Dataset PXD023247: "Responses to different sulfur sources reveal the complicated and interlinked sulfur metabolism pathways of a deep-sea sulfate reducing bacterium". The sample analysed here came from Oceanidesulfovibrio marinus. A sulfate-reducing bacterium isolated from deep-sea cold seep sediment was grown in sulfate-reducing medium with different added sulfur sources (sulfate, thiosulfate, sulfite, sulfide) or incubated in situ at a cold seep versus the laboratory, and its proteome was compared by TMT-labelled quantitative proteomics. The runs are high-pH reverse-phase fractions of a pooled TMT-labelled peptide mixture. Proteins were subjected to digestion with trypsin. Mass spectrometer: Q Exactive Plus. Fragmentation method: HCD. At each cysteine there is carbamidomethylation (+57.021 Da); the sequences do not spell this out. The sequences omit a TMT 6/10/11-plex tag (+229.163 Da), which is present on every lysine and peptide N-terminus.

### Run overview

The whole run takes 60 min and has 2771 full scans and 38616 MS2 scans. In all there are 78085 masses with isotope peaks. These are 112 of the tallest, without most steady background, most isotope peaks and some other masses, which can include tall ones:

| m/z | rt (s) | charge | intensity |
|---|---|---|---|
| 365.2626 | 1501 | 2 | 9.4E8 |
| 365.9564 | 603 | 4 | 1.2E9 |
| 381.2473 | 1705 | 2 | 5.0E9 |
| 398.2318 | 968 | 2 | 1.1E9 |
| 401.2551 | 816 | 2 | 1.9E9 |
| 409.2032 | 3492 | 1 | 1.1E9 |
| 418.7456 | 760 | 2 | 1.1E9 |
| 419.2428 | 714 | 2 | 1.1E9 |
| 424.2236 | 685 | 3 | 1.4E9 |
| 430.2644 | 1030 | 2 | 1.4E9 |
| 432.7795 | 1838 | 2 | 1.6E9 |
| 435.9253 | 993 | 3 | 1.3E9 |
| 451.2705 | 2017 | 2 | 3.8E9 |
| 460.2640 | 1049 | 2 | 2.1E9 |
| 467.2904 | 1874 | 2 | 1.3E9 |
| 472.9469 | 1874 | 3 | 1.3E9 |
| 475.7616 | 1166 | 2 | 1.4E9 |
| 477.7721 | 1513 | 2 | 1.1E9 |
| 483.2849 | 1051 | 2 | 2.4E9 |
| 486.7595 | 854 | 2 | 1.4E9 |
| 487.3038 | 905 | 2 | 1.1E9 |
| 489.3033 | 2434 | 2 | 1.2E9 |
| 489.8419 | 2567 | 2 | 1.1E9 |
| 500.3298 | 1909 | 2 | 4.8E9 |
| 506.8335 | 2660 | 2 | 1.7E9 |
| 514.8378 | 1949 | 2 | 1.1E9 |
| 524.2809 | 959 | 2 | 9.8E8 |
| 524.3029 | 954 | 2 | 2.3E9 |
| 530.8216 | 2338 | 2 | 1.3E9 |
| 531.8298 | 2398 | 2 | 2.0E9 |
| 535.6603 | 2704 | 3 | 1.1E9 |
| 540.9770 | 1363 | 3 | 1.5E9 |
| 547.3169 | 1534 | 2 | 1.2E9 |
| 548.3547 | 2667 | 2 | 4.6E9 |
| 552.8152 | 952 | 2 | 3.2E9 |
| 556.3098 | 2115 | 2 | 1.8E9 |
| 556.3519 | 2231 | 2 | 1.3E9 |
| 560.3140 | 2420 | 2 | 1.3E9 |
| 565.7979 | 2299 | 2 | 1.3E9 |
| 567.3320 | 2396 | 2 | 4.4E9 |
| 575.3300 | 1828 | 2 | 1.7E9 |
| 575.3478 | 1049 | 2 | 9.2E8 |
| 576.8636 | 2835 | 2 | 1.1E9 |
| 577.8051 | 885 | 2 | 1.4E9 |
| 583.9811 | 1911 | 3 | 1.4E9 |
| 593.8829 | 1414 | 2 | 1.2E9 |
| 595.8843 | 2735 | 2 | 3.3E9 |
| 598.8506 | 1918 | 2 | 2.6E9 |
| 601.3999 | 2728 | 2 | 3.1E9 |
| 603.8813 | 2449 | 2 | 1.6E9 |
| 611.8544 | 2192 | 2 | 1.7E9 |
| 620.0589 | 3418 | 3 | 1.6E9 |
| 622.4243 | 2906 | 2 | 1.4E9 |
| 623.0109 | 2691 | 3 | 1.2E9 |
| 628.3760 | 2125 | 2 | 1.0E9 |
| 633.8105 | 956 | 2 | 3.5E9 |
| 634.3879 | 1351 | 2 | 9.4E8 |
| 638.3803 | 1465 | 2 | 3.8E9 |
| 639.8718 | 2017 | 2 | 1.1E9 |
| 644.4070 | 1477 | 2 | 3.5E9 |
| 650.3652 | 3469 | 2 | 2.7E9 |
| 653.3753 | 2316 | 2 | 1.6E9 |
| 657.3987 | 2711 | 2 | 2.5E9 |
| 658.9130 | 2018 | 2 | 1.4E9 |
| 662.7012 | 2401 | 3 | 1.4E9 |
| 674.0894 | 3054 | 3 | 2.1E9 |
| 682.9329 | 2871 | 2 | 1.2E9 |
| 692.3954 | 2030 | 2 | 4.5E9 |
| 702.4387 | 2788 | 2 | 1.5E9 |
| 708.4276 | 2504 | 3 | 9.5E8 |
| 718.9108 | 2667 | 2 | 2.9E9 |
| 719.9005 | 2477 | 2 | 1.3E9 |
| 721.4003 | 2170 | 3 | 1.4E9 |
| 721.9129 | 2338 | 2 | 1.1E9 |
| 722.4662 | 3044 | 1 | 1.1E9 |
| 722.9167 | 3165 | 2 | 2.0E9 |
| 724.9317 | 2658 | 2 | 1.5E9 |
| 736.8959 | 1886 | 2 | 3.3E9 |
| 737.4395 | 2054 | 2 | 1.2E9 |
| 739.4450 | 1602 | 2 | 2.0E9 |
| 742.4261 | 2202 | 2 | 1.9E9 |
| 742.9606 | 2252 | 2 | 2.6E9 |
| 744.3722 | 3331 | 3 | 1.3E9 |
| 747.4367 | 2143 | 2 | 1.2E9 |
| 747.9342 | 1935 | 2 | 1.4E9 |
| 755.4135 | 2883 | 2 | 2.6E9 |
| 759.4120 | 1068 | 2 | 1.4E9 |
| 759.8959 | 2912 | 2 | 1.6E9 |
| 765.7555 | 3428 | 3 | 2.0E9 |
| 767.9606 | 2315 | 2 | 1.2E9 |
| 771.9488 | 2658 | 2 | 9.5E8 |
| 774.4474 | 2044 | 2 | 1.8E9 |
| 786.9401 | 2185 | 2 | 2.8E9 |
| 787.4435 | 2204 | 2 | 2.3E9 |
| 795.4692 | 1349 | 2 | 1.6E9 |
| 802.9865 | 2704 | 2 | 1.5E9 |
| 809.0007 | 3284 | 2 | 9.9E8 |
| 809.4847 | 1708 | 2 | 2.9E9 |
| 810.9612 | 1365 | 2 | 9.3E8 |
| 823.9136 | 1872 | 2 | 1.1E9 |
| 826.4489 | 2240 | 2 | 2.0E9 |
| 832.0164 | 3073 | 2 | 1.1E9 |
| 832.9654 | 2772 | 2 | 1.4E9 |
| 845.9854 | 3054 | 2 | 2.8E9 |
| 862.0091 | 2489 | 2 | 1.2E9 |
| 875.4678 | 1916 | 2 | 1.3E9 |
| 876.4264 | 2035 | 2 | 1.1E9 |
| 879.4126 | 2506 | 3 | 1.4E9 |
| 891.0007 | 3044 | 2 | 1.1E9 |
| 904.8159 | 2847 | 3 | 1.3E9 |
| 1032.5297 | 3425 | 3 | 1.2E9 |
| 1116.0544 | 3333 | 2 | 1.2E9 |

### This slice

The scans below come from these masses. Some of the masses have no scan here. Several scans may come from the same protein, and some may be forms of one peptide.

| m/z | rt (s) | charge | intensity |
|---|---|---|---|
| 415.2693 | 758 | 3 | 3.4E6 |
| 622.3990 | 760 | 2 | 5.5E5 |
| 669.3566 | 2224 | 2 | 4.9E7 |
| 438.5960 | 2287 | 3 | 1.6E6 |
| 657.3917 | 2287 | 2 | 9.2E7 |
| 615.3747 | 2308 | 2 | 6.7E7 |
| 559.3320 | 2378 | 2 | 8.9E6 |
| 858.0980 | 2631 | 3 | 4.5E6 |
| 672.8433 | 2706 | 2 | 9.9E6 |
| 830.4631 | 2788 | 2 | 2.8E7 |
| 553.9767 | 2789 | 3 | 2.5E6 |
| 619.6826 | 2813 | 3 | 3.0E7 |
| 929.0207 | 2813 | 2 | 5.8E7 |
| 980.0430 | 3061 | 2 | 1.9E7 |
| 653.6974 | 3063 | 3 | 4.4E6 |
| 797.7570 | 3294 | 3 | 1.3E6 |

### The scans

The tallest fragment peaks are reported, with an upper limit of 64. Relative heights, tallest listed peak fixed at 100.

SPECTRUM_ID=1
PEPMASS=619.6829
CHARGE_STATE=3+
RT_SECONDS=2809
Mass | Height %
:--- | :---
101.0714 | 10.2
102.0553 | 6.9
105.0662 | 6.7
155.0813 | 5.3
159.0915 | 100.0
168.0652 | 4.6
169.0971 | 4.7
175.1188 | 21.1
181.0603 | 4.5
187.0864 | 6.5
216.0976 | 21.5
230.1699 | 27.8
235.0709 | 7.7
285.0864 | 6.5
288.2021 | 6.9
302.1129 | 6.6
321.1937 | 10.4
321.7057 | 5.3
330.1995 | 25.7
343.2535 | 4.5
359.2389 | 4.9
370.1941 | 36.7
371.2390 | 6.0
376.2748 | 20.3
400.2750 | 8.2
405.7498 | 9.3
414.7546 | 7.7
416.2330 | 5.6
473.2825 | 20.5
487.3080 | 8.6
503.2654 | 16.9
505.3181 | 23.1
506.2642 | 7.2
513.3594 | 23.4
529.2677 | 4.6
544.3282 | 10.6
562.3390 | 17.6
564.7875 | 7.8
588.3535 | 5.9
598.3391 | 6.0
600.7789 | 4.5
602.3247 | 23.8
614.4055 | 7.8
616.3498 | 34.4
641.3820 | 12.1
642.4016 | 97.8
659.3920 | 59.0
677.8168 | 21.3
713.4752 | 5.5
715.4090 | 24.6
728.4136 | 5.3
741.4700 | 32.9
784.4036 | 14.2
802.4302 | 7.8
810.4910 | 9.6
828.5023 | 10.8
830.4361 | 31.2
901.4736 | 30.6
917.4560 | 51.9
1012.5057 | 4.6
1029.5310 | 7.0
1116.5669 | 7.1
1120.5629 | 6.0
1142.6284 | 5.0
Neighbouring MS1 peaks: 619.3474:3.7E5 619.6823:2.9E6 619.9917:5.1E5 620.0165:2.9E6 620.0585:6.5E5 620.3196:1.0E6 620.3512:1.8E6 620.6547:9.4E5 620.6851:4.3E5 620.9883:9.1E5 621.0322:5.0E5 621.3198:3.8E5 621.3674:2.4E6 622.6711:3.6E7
Leading candidate: LGLEVSQADLENAIR (confidence 0.99)
Explained peaks: 175.1188: y1 | 288.2021: y2 | 359.2389: y3 | 473.2825: y4 | 602.3247: y5 | 715.4090: y6 | 830.4361: y7 | 901.4736: y8 | 1029.5310: y9 | 1116.5669: y10 | 343.2535: b1 | 400.2750: b2 | 513.3594: b3 | 642.4016: b4 | 741.4700: b5 | 828.5023: b6 | 1142.6284: b9 | 1012.5057: y9-NH3 | 506.2642: y9-H2O(2+) | 810.4910: b6-H2O | 614.4055: a4 | 713.4752: a5 | 101.0714: imm(Q) | 102.0553: imm(E) | 230.1699: intact tag

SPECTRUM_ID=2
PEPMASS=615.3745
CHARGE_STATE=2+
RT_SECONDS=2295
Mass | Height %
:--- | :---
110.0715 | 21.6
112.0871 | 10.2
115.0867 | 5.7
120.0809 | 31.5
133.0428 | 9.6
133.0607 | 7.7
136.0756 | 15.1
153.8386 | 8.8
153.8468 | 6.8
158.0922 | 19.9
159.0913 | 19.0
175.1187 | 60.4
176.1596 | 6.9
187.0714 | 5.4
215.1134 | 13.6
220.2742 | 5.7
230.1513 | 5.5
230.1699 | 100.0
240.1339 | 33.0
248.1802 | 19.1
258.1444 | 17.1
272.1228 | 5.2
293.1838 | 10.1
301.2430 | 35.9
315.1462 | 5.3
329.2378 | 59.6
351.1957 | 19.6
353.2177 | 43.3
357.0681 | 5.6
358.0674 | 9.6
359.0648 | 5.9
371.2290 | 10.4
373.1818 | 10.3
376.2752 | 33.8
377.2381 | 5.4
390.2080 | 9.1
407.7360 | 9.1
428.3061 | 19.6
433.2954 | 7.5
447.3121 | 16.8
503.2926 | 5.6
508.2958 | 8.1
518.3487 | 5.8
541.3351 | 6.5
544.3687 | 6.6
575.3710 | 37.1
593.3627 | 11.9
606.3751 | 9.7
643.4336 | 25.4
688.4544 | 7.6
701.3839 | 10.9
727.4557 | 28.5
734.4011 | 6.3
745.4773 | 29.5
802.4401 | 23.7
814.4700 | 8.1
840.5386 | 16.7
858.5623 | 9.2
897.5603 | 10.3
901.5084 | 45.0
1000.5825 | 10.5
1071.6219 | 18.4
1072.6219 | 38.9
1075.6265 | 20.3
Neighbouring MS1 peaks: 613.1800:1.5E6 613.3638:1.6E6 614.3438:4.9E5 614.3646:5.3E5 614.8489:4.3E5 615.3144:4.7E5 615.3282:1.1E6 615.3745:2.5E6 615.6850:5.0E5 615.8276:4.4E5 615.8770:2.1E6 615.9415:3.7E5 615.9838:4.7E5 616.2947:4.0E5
Leading candidate: VVGELLGTGR (confidence 0.99)
Explained peaks: 175.1187: y1 | 390.2080: y4 | 503.2926: y5 | 802.4401: y8 | 901.5084: y9 | 329.2378: b1 | 428.3061: b2 | 727.4557: b5 | 840.5386: b6 | 897.5603: b7 | 158.0922: y1-NH3 | 215.1134: y2-NH3 | 373.1818: y4-NH3 | 301.2430: a1 | 112.0871: imm(R-NH3) | 230.1699: intact tag

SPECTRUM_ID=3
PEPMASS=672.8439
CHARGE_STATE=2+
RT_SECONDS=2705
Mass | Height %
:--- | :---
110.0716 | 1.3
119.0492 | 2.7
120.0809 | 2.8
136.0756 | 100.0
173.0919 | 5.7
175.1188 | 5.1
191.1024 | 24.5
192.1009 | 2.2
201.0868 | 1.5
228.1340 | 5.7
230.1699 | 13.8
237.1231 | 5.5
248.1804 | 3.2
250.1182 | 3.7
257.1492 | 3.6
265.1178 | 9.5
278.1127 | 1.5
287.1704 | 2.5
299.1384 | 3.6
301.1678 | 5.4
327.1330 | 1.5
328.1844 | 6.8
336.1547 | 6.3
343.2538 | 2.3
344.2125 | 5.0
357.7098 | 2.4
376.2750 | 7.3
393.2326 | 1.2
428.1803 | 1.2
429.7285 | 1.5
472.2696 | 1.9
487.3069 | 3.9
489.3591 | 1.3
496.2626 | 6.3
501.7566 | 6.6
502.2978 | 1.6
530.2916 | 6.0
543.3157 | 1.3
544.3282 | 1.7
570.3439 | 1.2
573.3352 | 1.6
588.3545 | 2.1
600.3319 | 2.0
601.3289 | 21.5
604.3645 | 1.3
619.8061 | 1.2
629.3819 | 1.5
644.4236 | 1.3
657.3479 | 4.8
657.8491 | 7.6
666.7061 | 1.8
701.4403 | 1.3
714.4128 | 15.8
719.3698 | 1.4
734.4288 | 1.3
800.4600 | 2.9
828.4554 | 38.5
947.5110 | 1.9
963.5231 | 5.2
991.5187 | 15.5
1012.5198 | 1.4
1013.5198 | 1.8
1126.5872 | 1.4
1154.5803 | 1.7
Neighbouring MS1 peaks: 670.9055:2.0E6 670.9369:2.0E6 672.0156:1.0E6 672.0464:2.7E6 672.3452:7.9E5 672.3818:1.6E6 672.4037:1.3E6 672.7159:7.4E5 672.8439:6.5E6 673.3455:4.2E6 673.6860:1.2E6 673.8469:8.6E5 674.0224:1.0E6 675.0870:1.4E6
Leading candidate: NWALNYYTA (confidence 0.99)
Explained peaks: 191.1024: y2 | 344.2125: b1 | 530.2916: b2 | 601.3289: b3 | 714.4128: b4 | 828.4554: b5 | 991.5187: b6 | 1154.5803: b7 | 173.0919: y2-H2O | 336.1547: y3-H2O | 502.2978: a2 | 573.3352: a3 | 800.4600: a5 | 963.5231: a6 | 1126.5872: a7 | 228.1340: internal LN | 237.1231: internal YT-CO | 250.1182: internal NY-CO | 265.1178: internal YT | 278.1127: internal NY | 299.1384: internal YY-CO | 327.1330: internal YY | 428.1803: internal YYT | 136.0756: imm(Y) | 230.1699: intact tag

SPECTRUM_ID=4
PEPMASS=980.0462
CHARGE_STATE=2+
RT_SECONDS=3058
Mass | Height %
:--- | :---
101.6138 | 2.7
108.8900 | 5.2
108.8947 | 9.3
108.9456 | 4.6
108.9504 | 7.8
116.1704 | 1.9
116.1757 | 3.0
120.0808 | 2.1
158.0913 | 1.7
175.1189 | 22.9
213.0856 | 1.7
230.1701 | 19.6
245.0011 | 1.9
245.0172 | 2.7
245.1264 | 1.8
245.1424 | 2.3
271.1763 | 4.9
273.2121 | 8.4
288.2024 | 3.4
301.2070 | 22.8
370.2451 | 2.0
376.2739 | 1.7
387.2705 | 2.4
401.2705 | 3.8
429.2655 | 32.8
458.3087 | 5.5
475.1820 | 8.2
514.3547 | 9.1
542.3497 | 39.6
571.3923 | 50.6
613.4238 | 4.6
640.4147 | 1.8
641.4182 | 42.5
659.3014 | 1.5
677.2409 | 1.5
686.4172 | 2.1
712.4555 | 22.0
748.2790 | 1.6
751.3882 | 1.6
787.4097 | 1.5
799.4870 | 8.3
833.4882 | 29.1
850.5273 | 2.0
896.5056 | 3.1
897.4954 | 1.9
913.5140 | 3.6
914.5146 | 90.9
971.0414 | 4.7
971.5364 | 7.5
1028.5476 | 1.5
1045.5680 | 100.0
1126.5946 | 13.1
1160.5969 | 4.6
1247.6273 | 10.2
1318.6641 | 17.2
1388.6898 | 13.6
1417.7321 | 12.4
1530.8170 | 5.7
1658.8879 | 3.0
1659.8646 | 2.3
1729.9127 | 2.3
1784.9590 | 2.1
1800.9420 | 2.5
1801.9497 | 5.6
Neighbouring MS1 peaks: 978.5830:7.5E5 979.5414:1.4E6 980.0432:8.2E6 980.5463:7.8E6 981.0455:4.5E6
Leading candidate: AQLVASDPDFDIAVLR (confidence 0.99)
Explained peaks: 175.1189: y1 | 288.2024: y2 | 387.2705: y3 | 458.3087: y4 | 571.3923: y5 | 686.4172: y6 | 833.4882: y7 | 1045.5680: y9 | 1160.5969: y10 | 1247.6273: y11 | 1318.6641: y12 | 1417.7321: y13 | 1530.8170: y14 | 1658.8879: y15 | 301.2070: b1 | 429.2655: b2 | 542.3497: b3 | 641.4182: b4 | 712.4555: b5 | 799.4870: b6 | 914.5146: b7 | 1126.5946: b9 | 1388.6898: b11 | 1784.9590: b15 | 158.0913: y1-NH3 | 271.1763: y2-NH3 | 370.2451: y3-NH3 | 1028.5476: y9-NH3 | 896.5056: b7-H2O | 897.4954: b7-NH3 | 273.2121: a1 | 401.2705: a2 | 514.3547: a3 | 613.4238: a4 | 971.0414: p-H2O(2+) | 971.5364: p-NH3(2+) | 213.0856: internal DP | 475.1820: internal DPDF | 659.3014: internal PDFDIA | 120.0808: imm(F) | 230.1701: intact tag

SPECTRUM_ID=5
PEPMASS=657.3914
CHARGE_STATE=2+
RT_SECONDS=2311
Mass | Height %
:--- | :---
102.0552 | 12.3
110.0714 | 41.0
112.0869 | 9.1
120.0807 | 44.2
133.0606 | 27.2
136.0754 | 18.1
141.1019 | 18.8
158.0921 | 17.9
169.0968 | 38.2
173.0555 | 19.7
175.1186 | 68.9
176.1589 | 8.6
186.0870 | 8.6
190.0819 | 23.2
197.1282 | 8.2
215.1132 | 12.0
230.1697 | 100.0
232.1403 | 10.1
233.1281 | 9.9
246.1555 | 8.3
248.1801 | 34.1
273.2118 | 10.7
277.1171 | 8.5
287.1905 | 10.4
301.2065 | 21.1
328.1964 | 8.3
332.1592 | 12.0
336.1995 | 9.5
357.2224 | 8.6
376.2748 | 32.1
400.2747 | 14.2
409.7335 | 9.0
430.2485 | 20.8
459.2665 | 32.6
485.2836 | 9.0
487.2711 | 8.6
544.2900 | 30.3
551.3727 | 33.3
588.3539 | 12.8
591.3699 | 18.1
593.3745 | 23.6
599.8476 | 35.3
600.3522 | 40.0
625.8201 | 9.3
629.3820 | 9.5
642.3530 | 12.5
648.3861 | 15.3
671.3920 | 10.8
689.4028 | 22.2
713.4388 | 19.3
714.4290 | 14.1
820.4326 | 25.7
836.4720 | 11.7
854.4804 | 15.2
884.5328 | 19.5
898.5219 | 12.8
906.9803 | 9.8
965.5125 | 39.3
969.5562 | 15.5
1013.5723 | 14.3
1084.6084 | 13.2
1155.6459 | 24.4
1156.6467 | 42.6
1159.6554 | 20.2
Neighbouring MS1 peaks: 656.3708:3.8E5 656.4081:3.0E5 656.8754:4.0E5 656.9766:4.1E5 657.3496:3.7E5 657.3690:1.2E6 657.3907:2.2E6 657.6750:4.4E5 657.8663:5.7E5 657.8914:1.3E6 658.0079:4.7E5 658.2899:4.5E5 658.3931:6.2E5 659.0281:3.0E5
Leading candidate: AEGLLGQALGR (confidence 0.99)
Explained peaks: 175.1186: y1 | 232.1403: y2 | 714.4290: y7 | 884.5328: y9 | 1013.5723: y10 | 301.2065: b1 | 430.2485: b2 | 487.2711: b3 | 600.3522: b4 | 713.4388: b5 | 898.5219: b7 | 969.5562: b8 | 158.0921: y1-NH3 | 215.1132: y2-NH3 | 328.1964: y3-NH3 | 273.2118: a1 | 648.3861: p-H2O(2+) | 102.0552: imm(E) | 112.0869: imm(R-NH3) | 230.1697: intact tag

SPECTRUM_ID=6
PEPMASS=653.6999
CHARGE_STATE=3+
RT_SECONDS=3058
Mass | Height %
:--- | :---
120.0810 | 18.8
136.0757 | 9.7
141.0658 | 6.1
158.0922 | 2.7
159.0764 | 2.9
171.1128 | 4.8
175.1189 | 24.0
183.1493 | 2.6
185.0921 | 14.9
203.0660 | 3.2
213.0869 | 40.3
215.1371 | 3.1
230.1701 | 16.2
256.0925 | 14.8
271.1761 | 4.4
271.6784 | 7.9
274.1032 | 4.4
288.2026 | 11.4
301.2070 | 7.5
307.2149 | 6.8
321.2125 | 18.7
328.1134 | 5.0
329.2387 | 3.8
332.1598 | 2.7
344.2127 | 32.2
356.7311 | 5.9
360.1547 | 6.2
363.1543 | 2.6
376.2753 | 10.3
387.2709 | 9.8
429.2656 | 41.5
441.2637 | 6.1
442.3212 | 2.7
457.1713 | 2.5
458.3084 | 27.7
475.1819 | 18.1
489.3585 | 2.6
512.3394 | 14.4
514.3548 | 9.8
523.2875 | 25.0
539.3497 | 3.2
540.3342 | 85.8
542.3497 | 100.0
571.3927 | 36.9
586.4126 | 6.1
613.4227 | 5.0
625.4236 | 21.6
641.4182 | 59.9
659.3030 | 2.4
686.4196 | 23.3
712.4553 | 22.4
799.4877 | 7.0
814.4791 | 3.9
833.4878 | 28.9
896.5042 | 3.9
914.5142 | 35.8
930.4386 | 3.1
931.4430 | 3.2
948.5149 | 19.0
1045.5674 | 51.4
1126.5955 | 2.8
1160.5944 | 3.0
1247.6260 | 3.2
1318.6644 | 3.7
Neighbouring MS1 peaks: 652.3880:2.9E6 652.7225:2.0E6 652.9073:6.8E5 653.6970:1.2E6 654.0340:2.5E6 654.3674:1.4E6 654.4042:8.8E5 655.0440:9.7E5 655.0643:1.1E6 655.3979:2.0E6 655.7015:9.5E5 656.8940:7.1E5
Same neutral mass as scan 4, at another charge and at about the same time. Recurring here: scan 4's y4, y5, y6, y7, y9, y10, y11 and y12.
Leading candidate: AQLVASDPDFDIAVLR (confidence 0.99)
Explained peaks: 175.1189: y1 | 288.2026: y2 | 387.2709: y3 | 458.3084: y4 | 571.3927: y5 | 686.4196: y6 | 833.4878: y7 | 948.5149: y8 | 1045.5674: y9 | 523.2875: y9(2+) | 1160.5944: y10 | 1247.6260: y11 | 1318.6644: y12 | 301.2070: b1 | 429.2656: b2 | 542.3497: b3 | 641.4182: b4 | 712.4553: b5 | 799.4877: b6 | 914.5142: b7 | 1126.5955: b9 | 158.0922: y1-NH3 | 271.1761: y2-NH3 | 896.5042: b7-H2O | 514.3548: a3 | 613.4227: a4 | 141.0658: internal AS-H2O | 159.0764: internal AS | 171.1128: internal VA | 185.0921: internal DP-CO | 203.0660: internal SD | 213.0869: internal DP | 256.0925: internal ASD-H2O | 274.1032: internal ASD | 328.1134: internal DPD | 360.1547: internal PDF | 475.1819: internal DPDF | 659.3030: internal PDFDIA | 120.0810: imm(F) | 230.1701: intact tag

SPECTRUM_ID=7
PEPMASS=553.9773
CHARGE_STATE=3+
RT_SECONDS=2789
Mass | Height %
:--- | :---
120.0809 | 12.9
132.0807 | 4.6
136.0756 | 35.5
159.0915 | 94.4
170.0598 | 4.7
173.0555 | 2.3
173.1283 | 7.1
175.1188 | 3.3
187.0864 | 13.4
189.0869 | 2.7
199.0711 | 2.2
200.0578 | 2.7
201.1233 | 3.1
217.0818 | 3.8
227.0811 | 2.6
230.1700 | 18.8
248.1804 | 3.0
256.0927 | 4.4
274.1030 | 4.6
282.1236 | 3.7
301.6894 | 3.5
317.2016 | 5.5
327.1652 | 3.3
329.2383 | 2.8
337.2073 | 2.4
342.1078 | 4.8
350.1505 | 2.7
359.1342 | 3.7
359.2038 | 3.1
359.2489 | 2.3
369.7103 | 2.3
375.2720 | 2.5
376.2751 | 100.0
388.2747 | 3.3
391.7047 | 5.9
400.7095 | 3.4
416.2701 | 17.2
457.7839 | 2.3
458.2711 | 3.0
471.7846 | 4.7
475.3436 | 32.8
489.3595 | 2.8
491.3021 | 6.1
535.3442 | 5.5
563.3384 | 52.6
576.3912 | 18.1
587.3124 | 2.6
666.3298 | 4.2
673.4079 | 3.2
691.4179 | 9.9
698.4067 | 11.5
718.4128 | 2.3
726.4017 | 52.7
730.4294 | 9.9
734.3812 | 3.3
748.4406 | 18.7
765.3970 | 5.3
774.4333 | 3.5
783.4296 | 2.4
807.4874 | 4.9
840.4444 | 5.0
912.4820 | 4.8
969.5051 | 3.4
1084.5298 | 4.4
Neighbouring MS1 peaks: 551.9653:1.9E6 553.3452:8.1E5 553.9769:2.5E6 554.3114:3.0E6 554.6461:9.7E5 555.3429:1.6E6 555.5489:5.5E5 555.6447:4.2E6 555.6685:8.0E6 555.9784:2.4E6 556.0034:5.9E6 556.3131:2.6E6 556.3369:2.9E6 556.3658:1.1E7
Leading candidate: SVFYWGDTVK (confidence 0.99)
Explained peaks: 376.2751: y1 | 475.3436: y2 | 576.3912: y3 | 691.4179: y4 | 748.4406: y5 | 317.2016: b1 | 416.2701: b2 | 563.3384: b3 | 726.4017: b4 | 912.4820: b5 | 969.5051: b6 | 1084.5298: b7 | 359.2489: y1-NH3 | 673.4079: y4-H2O | 337.2073: y4-H2O(2+) | 730.4294: y5-H2O | 388.2747: a2 | 535.3442: a3 | 698.4067: a4 | 173.0555: internal GD | 173.1283: internal TV-CO | 189.0869: internal DT-CO | 199.0711: internal DT-H2O | 201.1233: internal TV | 217.0818: internal DT | 256.0927: internal GDT-H2O | 274.1030: internal GDT | 350.1505: internal YW | 359.1342: internal WGD | 120.0809: imm(F) | 136.0756: imm(Y) | 159.0915: imm(W) | 230.1700: intact tag

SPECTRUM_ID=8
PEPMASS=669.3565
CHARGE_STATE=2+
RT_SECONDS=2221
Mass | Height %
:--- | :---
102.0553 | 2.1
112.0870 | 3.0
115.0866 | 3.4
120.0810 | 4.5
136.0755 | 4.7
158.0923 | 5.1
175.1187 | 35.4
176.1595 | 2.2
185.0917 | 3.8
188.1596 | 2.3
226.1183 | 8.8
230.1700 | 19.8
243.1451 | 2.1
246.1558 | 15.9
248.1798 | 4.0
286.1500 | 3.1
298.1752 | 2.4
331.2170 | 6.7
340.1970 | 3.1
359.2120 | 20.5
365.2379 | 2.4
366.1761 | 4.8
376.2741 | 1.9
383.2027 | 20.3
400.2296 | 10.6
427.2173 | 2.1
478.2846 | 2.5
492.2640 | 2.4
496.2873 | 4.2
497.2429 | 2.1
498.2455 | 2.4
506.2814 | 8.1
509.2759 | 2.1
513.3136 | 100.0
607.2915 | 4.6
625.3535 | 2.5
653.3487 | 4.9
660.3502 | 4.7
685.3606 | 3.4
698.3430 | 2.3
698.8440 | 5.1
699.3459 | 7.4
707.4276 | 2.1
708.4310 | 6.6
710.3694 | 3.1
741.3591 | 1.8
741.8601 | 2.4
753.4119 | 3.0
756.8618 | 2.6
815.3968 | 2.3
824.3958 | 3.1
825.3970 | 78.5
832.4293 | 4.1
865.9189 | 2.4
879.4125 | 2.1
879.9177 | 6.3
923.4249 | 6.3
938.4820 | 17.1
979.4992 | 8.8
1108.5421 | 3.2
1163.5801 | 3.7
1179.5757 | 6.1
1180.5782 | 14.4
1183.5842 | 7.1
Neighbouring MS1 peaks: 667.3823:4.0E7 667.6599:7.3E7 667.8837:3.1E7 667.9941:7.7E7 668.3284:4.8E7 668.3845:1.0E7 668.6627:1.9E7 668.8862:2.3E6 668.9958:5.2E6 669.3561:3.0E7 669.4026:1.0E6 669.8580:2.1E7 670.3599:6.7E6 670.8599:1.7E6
Leading candidate: EFFGDLPQR (confidence 0.99)
Explained peaks: 175.1187: y1 | 400.2296: y3 | 513.3136: y4 | 685.3606: y6 | 832.4293: y7 | 979.4992: y8 | 359.2120: b1 | 506.2814: b2 | 653.3487: b3 | 710.3694: b4 | 825.3970: b5 | 938.4820: b6 | 158.0923: y1-NH3 | 286.1500: y2-NH3 | 383.2027: y3-NH3 | 496.2873: y4-NH3 | 815.3968: y7-NH3 | 331.2170: a1 | 478.2846: a2 | 625.3535: a3 | 660.3502: p-H2O(2+) | 226.1183: internal PQ | 102.0553: imm(E) | 112.0870: imm(R-NH3) | 120.0810: imm(F) | 230.1700: intact tag

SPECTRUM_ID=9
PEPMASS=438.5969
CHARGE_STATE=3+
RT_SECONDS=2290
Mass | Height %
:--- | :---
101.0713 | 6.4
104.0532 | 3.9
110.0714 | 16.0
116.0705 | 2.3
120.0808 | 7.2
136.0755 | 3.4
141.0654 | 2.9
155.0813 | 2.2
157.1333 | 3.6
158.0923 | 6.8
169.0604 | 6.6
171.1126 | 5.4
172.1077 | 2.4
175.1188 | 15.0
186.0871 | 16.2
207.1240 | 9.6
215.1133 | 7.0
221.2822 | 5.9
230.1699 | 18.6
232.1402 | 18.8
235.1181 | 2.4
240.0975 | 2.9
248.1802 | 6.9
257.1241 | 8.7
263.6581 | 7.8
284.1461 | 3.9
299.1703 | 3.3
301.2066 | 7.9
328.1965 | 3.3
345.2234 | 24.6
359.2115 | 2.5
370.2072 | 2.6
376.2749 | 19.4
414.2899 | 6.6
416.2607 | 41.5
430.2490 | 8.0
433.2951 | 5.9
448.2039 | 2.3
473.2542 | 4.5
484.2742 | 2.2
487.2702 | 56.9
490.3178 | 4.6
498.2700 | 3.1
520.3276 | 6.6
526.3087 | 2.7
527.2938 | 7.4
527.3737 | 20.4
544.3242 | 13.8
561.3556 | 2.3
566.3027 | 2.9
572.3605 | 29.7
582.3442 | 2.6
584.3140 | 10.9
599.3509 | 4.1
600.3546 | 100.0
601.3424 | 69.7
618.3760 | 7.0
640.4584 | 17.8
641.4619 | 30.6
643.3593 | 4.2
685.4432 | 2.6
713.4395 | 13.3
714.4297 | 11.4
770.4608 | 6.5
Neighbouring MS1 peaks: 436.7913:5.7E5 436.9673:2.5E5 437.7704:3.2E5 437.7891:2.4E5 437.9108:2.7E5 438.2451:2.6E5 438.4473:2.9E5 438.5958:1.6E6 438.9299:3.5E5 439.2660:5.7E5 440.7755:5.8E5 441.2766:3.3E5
Same neutral mass as scan 5, at another charge and at about the same time. The peaks in common include scan 5's b1, b2, b3, b4, b5, y1, y2 and y7.
Leading candidate: AEGLLGQALGR (confidence 0.99)
Explained peaks: 175.1188: y1 | 232.1402: y2 | 345.2234: y3 | 416.2607: y4 | 544.3242: y5 | 601.3424: y6 | 714.4297: y7 | 301.2066: b1 | 430.2490: b2 | 487.2702: b3 | 600.3546: b4 | 713.4395: b5 | 770.4608: b6 | 158.0923: y1-NH3 | 215.1133: y2-NH3 | 328.1965: y3-NH3 | 527.2938: y5-NH3 | 584.3140: y6-NH3 | 582.3442: b4-H2O | 572.3605: a4 | 685.4432: a5 | 171.1126: internal GL | 186.0871: internal GQ | 257.1241: internal GQA | 299.1703: internal LGQ | 370.2072: internal LGQA | 101.0713: imm(Q) | 230.1699: intact tag

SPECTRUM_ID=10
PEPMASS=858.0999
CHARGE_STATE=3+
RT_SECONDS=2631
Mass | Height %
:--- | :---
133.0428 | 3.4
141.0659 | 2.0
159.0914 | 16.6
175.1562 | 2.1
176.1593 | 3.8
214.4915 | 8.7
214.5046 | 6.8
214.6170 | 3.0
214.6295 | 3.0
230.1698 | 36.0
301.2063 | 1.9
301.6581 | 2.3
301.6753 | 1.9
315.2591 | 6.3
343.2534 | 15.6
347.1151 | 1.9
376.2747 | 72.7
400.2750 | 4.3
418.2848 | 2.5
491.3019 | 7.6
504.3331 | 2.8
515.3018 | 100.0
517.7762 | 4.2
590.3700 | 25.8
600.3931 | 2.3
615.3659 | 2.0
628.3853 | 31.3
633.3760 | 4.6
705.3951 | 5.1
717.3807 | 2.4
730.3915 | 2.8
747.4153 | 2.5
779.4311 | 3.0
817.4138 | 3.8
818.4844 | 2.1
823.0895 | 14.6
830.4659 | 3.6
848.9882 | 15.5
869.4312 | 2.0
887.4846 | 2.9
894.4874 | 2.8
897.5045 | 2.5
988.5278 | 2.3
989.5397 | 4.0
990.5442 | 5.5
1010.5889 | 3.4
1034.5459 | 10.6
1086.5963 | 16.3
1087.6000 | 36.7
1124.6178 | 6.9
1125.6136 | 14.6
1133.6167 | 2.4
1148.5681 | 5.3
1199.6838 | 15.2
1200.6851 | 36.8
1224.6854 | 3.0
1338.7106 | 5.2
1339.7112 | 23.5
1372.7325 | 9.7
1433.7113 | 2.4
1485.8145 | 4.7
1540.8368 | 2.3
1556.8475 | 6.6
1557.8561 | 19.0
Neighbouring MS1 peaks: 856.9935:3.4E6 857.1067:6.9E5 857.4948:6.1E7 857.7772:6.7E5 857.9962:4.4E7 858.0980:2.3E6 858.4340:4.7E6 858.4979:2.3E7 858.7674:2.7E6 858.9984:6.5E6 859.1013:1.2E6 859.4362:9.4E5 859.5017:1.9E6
Leading candidate: unidentified

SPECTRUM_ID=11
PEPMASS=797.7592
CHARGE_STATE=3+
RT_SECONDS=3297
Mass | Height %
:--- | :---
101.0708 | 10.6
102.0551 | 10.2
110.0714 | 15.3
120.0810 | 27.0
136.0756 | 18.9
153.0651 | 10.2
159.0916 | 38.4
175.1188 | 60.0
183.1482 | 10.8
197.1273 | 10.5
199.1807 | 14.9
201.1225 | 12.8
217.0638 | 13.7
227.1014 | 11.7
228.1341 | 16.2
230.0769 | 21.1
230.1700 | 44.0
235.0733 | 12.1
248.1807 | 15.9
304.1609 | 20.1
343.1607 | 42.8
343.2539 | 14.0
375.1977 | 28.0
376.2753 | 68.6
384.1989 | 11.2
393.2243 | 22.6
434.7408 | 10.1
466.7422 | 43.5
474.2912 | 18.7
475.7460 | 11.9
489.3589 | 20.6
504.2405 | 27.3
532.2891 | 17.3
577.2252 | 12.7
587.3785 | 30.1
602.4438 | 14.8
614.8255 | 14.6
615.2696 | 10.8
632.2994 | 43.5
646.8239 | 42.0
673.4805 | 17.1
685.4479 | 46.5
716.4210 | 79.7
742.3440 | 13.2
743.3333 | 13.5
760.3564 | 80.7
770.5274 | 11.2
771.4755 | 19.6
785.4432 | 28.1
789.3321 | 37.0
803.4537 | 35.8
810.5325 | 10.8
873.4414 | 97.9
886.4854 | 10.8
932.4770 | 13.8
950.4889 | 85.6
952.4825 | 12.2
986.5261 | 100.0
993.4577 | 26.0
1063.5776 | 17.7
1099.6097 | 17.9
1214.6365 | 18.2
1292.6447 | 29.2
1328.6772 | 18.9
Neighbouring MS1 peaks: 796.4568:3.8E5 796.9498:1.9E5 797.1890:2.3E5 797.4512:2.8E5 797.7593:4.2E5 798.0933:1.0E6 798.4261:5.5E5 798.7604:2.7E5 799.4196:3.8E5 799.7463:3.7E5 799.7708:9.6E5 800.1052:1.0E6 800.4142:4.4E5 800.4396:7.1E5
Leading candidate: LMLESM(+15.99)INDILIQQEAER (confidence 0.90)
Explained peaks: 175.1188: y1 | 304.1609: y2 | 375.1977: y3 | 504.2405: y4 | 632.2994: y5 | 760.3564: y6 | 873.4414: y7 | 986.5261: y8 | 1099.6097: y9 | 1214.6365: y10 | 1328.6772: y11 | 343.2539: b1 | 474.2912: b2 | 587.3785: b3 | 716.4210: b4 | 803.4537: b5 | 950.4889: b6 | 1063.5776: b7 | 1292.6447: b9 | 615.2696: y5-NH3 | 742.3440: y6-H2O | 743.3333: y6-NH3 | 785.4432: b5-H2O | 886.4854: b6-CH4SO | 932.4770: b6-H2O | 217.0638: internal SM(+15.99)-H2O | 228.1341: internal IN | 230.0769: internal ND | 235.0733: internal SM(+15.99) | 343.1607: internal IND | 101.0708: imm(Q) | 102.0551: imm(E) | 230.1700: intact tag

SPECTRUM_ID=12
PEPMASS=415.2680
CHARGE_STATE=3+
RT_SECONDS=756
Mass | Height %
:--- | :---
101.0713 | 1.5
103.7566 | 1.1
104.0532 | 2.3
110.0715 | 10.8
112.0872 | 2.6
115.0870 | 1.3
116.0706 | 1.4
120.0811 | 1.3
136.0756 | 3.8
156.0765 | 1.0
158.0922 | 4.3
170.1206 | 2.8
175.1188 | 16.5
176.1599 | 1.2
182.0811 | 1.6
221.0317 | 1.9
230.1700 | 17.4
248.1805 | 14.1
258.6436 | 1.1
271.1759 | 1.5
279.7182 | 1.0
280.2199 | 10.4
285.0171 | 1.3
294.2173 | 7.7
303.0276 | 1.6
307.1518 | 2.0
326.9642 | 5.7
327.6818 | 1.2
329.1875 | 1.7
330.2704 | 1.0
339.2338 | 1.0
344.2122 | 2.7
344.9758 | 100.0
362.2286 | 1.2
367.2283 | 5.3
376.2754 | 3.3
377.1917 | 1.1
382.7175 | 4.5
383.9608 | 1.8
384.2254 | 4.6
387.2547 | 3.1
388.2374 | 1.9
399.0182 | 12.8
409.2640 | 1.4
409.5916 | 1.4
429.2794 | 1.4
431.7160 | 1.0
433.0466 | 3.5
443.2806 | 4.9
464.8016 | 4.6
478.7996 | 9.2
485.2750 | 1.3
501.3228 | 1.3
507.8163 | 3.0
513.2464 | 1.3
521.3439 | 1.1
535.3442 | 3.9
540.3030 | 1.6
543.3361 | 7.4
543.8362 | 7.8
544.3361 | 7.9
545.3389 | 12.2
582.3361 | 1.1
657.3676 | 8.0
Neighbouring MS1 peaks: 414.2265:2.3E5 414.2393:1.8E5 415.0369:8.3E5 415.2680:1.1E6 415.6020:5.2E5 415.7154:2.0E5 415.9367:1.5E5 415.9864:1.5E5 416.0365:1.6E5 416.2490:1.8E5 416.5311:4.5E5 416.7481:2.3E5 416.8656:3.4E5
Leading candidate: KPNSALR (confidence 0.90)
Explained peaks: 175.1188: y1 | 657.3676: y6 | 329.1875: y6(2+) | 294.2173: b1(2+) | 443.2806: b4(2+) | 478.7996: b5(2+) | 535.3442: b6(2+) | 158.0922: y1-NH3 | 271.1759: y2-NH3 | 409.2640: p-H2O(3+) | 409.5916: p-NH3(3+) | 112.0872: imm(R-NH3) | 230.1700: intact tag

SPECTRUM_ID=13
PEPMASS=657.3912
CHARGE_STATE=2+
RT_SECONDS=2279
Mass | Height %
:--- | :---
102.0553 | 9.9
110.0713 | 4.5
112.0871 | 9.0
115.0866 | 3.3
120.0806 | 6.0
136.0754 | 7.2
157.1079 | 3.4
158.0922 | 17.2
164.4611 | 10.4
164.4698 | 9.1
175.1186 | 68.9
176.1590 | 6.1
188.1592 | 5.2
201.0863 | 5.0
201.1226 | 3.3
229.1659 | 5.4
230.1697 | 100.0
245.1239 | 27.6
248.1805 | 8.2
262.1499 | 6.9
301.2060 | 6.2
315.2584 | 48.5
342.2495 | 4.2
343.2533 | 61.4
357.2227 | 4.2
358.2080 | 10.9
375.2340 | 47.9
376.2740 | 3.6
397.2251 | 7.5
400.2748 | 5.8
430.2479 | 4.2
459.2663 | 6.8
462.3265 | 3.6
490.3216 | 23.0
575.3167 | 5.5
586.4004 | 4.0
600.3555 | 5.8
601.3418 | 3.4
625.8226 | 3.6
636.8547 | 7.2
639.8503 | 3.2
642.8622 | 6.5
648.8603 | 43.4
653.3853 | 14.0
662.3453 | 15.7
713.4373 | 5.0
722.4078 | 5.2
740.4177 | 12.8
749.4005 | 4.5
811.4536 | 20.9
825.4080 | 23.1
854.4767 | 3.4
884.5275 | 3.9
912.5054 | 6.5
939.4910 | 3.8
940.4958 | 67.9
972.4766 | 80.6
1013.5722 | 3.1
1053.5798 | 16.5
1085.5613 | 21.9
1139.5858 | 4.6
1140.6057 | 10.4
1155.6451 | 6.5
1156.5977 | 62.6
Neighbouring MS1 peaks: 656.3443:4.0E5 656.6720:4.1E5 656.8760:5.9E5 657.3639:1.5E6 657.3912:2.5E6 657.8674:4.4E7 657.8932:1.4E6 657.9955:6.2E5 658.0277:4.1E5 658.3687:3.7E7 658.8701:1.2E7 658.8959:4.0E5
Same precursor as scan 5. Recurring here: that scan's b1, b2, b4, b5, y1, y9 and y10.
Leading candidate: AEGLLGQALGR (confidence 0.90)
Explained peaks: 175.1186: y1 | 601.3418: y6 | 884.5275: y9 | 1013.5722: y10 | 301.2060: b1 | 430.2479: b2 | 600.3555: b4 | 713.4373: b5 | 157.1079: y1-H2O | 158.0922: y1-NH3 | 102.0553: imm(E) | 112.0871: imm(R-NH3) | 230.1697: intact tag
Probably mixed in: IFYSAELSR, charge 2, m/z 657.87; its peaks: 262.1499: y2 | 375.2340: y3 | 490.3216: b2 | 575.3167: y5 | 653.3853: b3 | 662.3453: y6 | 740.4177: b4 | 811.4536: b5 | 825.4080: y7 | 940.4958: b6 | 972.4766: y8 | 1053.5798: b7 | 1140.6057: b8

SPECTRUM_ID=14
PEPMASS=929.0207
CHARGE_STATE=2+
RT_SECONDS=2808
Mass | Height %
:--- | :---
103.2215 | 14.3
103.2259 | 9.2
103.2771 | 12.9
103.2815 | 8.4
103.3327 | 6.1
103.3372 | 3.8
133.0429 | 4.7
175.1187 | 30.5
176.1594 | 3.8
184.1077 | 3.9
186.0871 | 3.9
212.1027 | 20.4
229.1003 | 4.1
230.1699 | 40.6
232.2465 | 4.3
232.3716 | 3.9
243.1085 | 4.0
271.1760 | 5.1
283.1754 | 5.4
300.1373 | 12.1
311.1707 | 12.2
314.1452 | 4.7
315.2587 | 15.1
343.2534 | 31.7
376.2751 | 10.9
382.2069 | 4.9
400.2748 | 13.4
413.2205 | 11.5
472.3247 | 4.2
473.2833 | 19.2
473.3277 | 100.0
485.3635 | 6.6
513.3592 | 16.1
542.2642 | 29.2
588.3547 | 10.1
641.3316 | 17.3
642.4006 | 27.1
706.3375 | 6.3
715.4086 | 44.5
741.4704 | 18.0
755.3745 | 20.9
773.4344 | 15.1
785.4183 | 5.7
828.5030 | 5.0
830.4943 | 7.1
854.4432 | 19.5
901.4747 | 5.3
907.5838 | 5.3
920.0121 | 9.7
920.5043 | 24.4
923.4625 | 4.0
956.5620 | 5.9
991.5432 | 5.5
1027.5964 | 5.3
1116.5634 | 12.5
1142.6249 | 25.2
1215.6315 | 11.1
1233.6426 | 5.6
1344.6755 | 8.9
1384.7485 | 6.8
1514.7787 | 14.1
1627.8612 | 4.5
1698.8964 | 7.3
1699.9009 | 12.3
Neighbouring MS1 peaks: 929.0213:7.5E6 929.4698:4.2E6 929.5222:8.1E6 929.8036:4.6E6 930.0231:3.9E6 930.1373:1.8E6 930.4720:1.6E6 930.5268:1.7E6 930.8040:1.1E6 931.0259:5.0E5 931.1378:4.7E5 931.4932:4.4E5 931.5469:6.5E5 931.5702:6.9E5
Same neutral mass as scan 1, in a different charge state and at about the same time. Recurring here: scan 1's b5, b6, b9, y1, y4, y6, y8 and y10.
Leading candidate: LGLEVSQADLENAIR (confidence 0.99)
Explained peaks: 175.1187: y1 | 473.2833: y4 | 715.4086: y6 | 901.4747: y8 | 1116.5634: y10 | 1215.6315: y11 | 1344.6755: y12 | 1514.7787: y14 | 343.2534: b1 | 400.2748: b2 | 513.3592: b3 | 642.4006: b4 | 741.4704: b5 | 828.5030: b6 | 956.5620: b7 | 1027.5964: b8 | 1142.6249: b9 | 1384.7485: b11 | 271.1760: y2-NH3 | 315.2587: a1 | 485.3635: a3 | 920.0121: p-H2O(2+) | 920.5043: p-NH3(2+) | 186.0871: internal NA | 230.1699: intact tag

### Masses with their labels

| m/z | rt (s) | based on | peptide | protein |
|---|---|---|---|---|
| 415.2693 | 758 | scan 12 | KPNSALR | rpsL |
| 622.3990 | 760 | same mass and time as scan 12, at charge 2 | KPNSALR | rpsL |
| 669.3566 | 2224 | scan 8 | EFFGDLPQR | PDZ domain-containing protein (A0A6P1ZAZ1) |
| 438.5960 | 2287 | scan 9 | AEGLLGQALGR | LemA family protein (A0A6P1ZCA9) |
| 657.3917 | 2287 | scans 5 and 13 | AEGLLGQALGR | LemA family protein (A0A6P1ZCA9) |
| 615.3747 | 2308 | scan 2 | VVGELLGTGR | PDZ domain-containing protein (A0A6P1ZAZ1) |
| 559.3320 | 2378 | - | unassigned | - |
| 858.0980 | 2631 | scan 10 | unassigned | - |
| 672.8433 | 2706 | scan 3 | NWALNYYTA | casB |
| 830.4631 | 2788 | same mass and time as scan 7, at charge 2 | SVFYWGDTVK | casB |
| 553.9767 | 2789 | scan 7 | SVFYWGDTVK | casB |
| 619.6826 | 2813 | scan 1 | LGLEVSQADLENAIR | PpiC domain-containing protein (A0A6P1ZII6) |
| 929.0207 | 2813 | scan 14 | LGLEVSQADLENAIR | PpiC domain-containing protein (A0A6P1ZII6) |
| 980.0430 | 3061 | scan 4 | AQLVASDPDFDIAVLR | PDZ domain-containing protein (A0A6P1ZAZ1) |
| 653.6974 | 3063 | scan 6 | AQLVASDPDFDIAVLR | PDZ domain-containing protein (A0A6P1ZAZ1) |
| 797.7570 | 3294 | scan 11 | LMLESM(+15.99)INDILIQQEAER | PpiC domain-containing protein (A0A6P1ZII6) |

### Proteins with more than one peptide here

- Scans 1, 11 and 14: 2 peptides of PpiC domain-containing protein (DQK91_06705, A0A6P1ZII6). These scans cover residues 75-107 of its 366 residues.
- Scans 2, 4, 6 and 8: 3 peptides of PDZ domain-containing protein (DQK91_19630, A0A6P1ZAZ1). These scans cover residues 85-93, 138-153 and 261-270 of its 459 residues.
- Scans 3 and 7: 2 peptides of Type I-E CRISPR-associated protein Cse2/CasB (casB, A0ABX6NBQ0). These scans cover residues 145-154 and 156-164 of its 164 residues.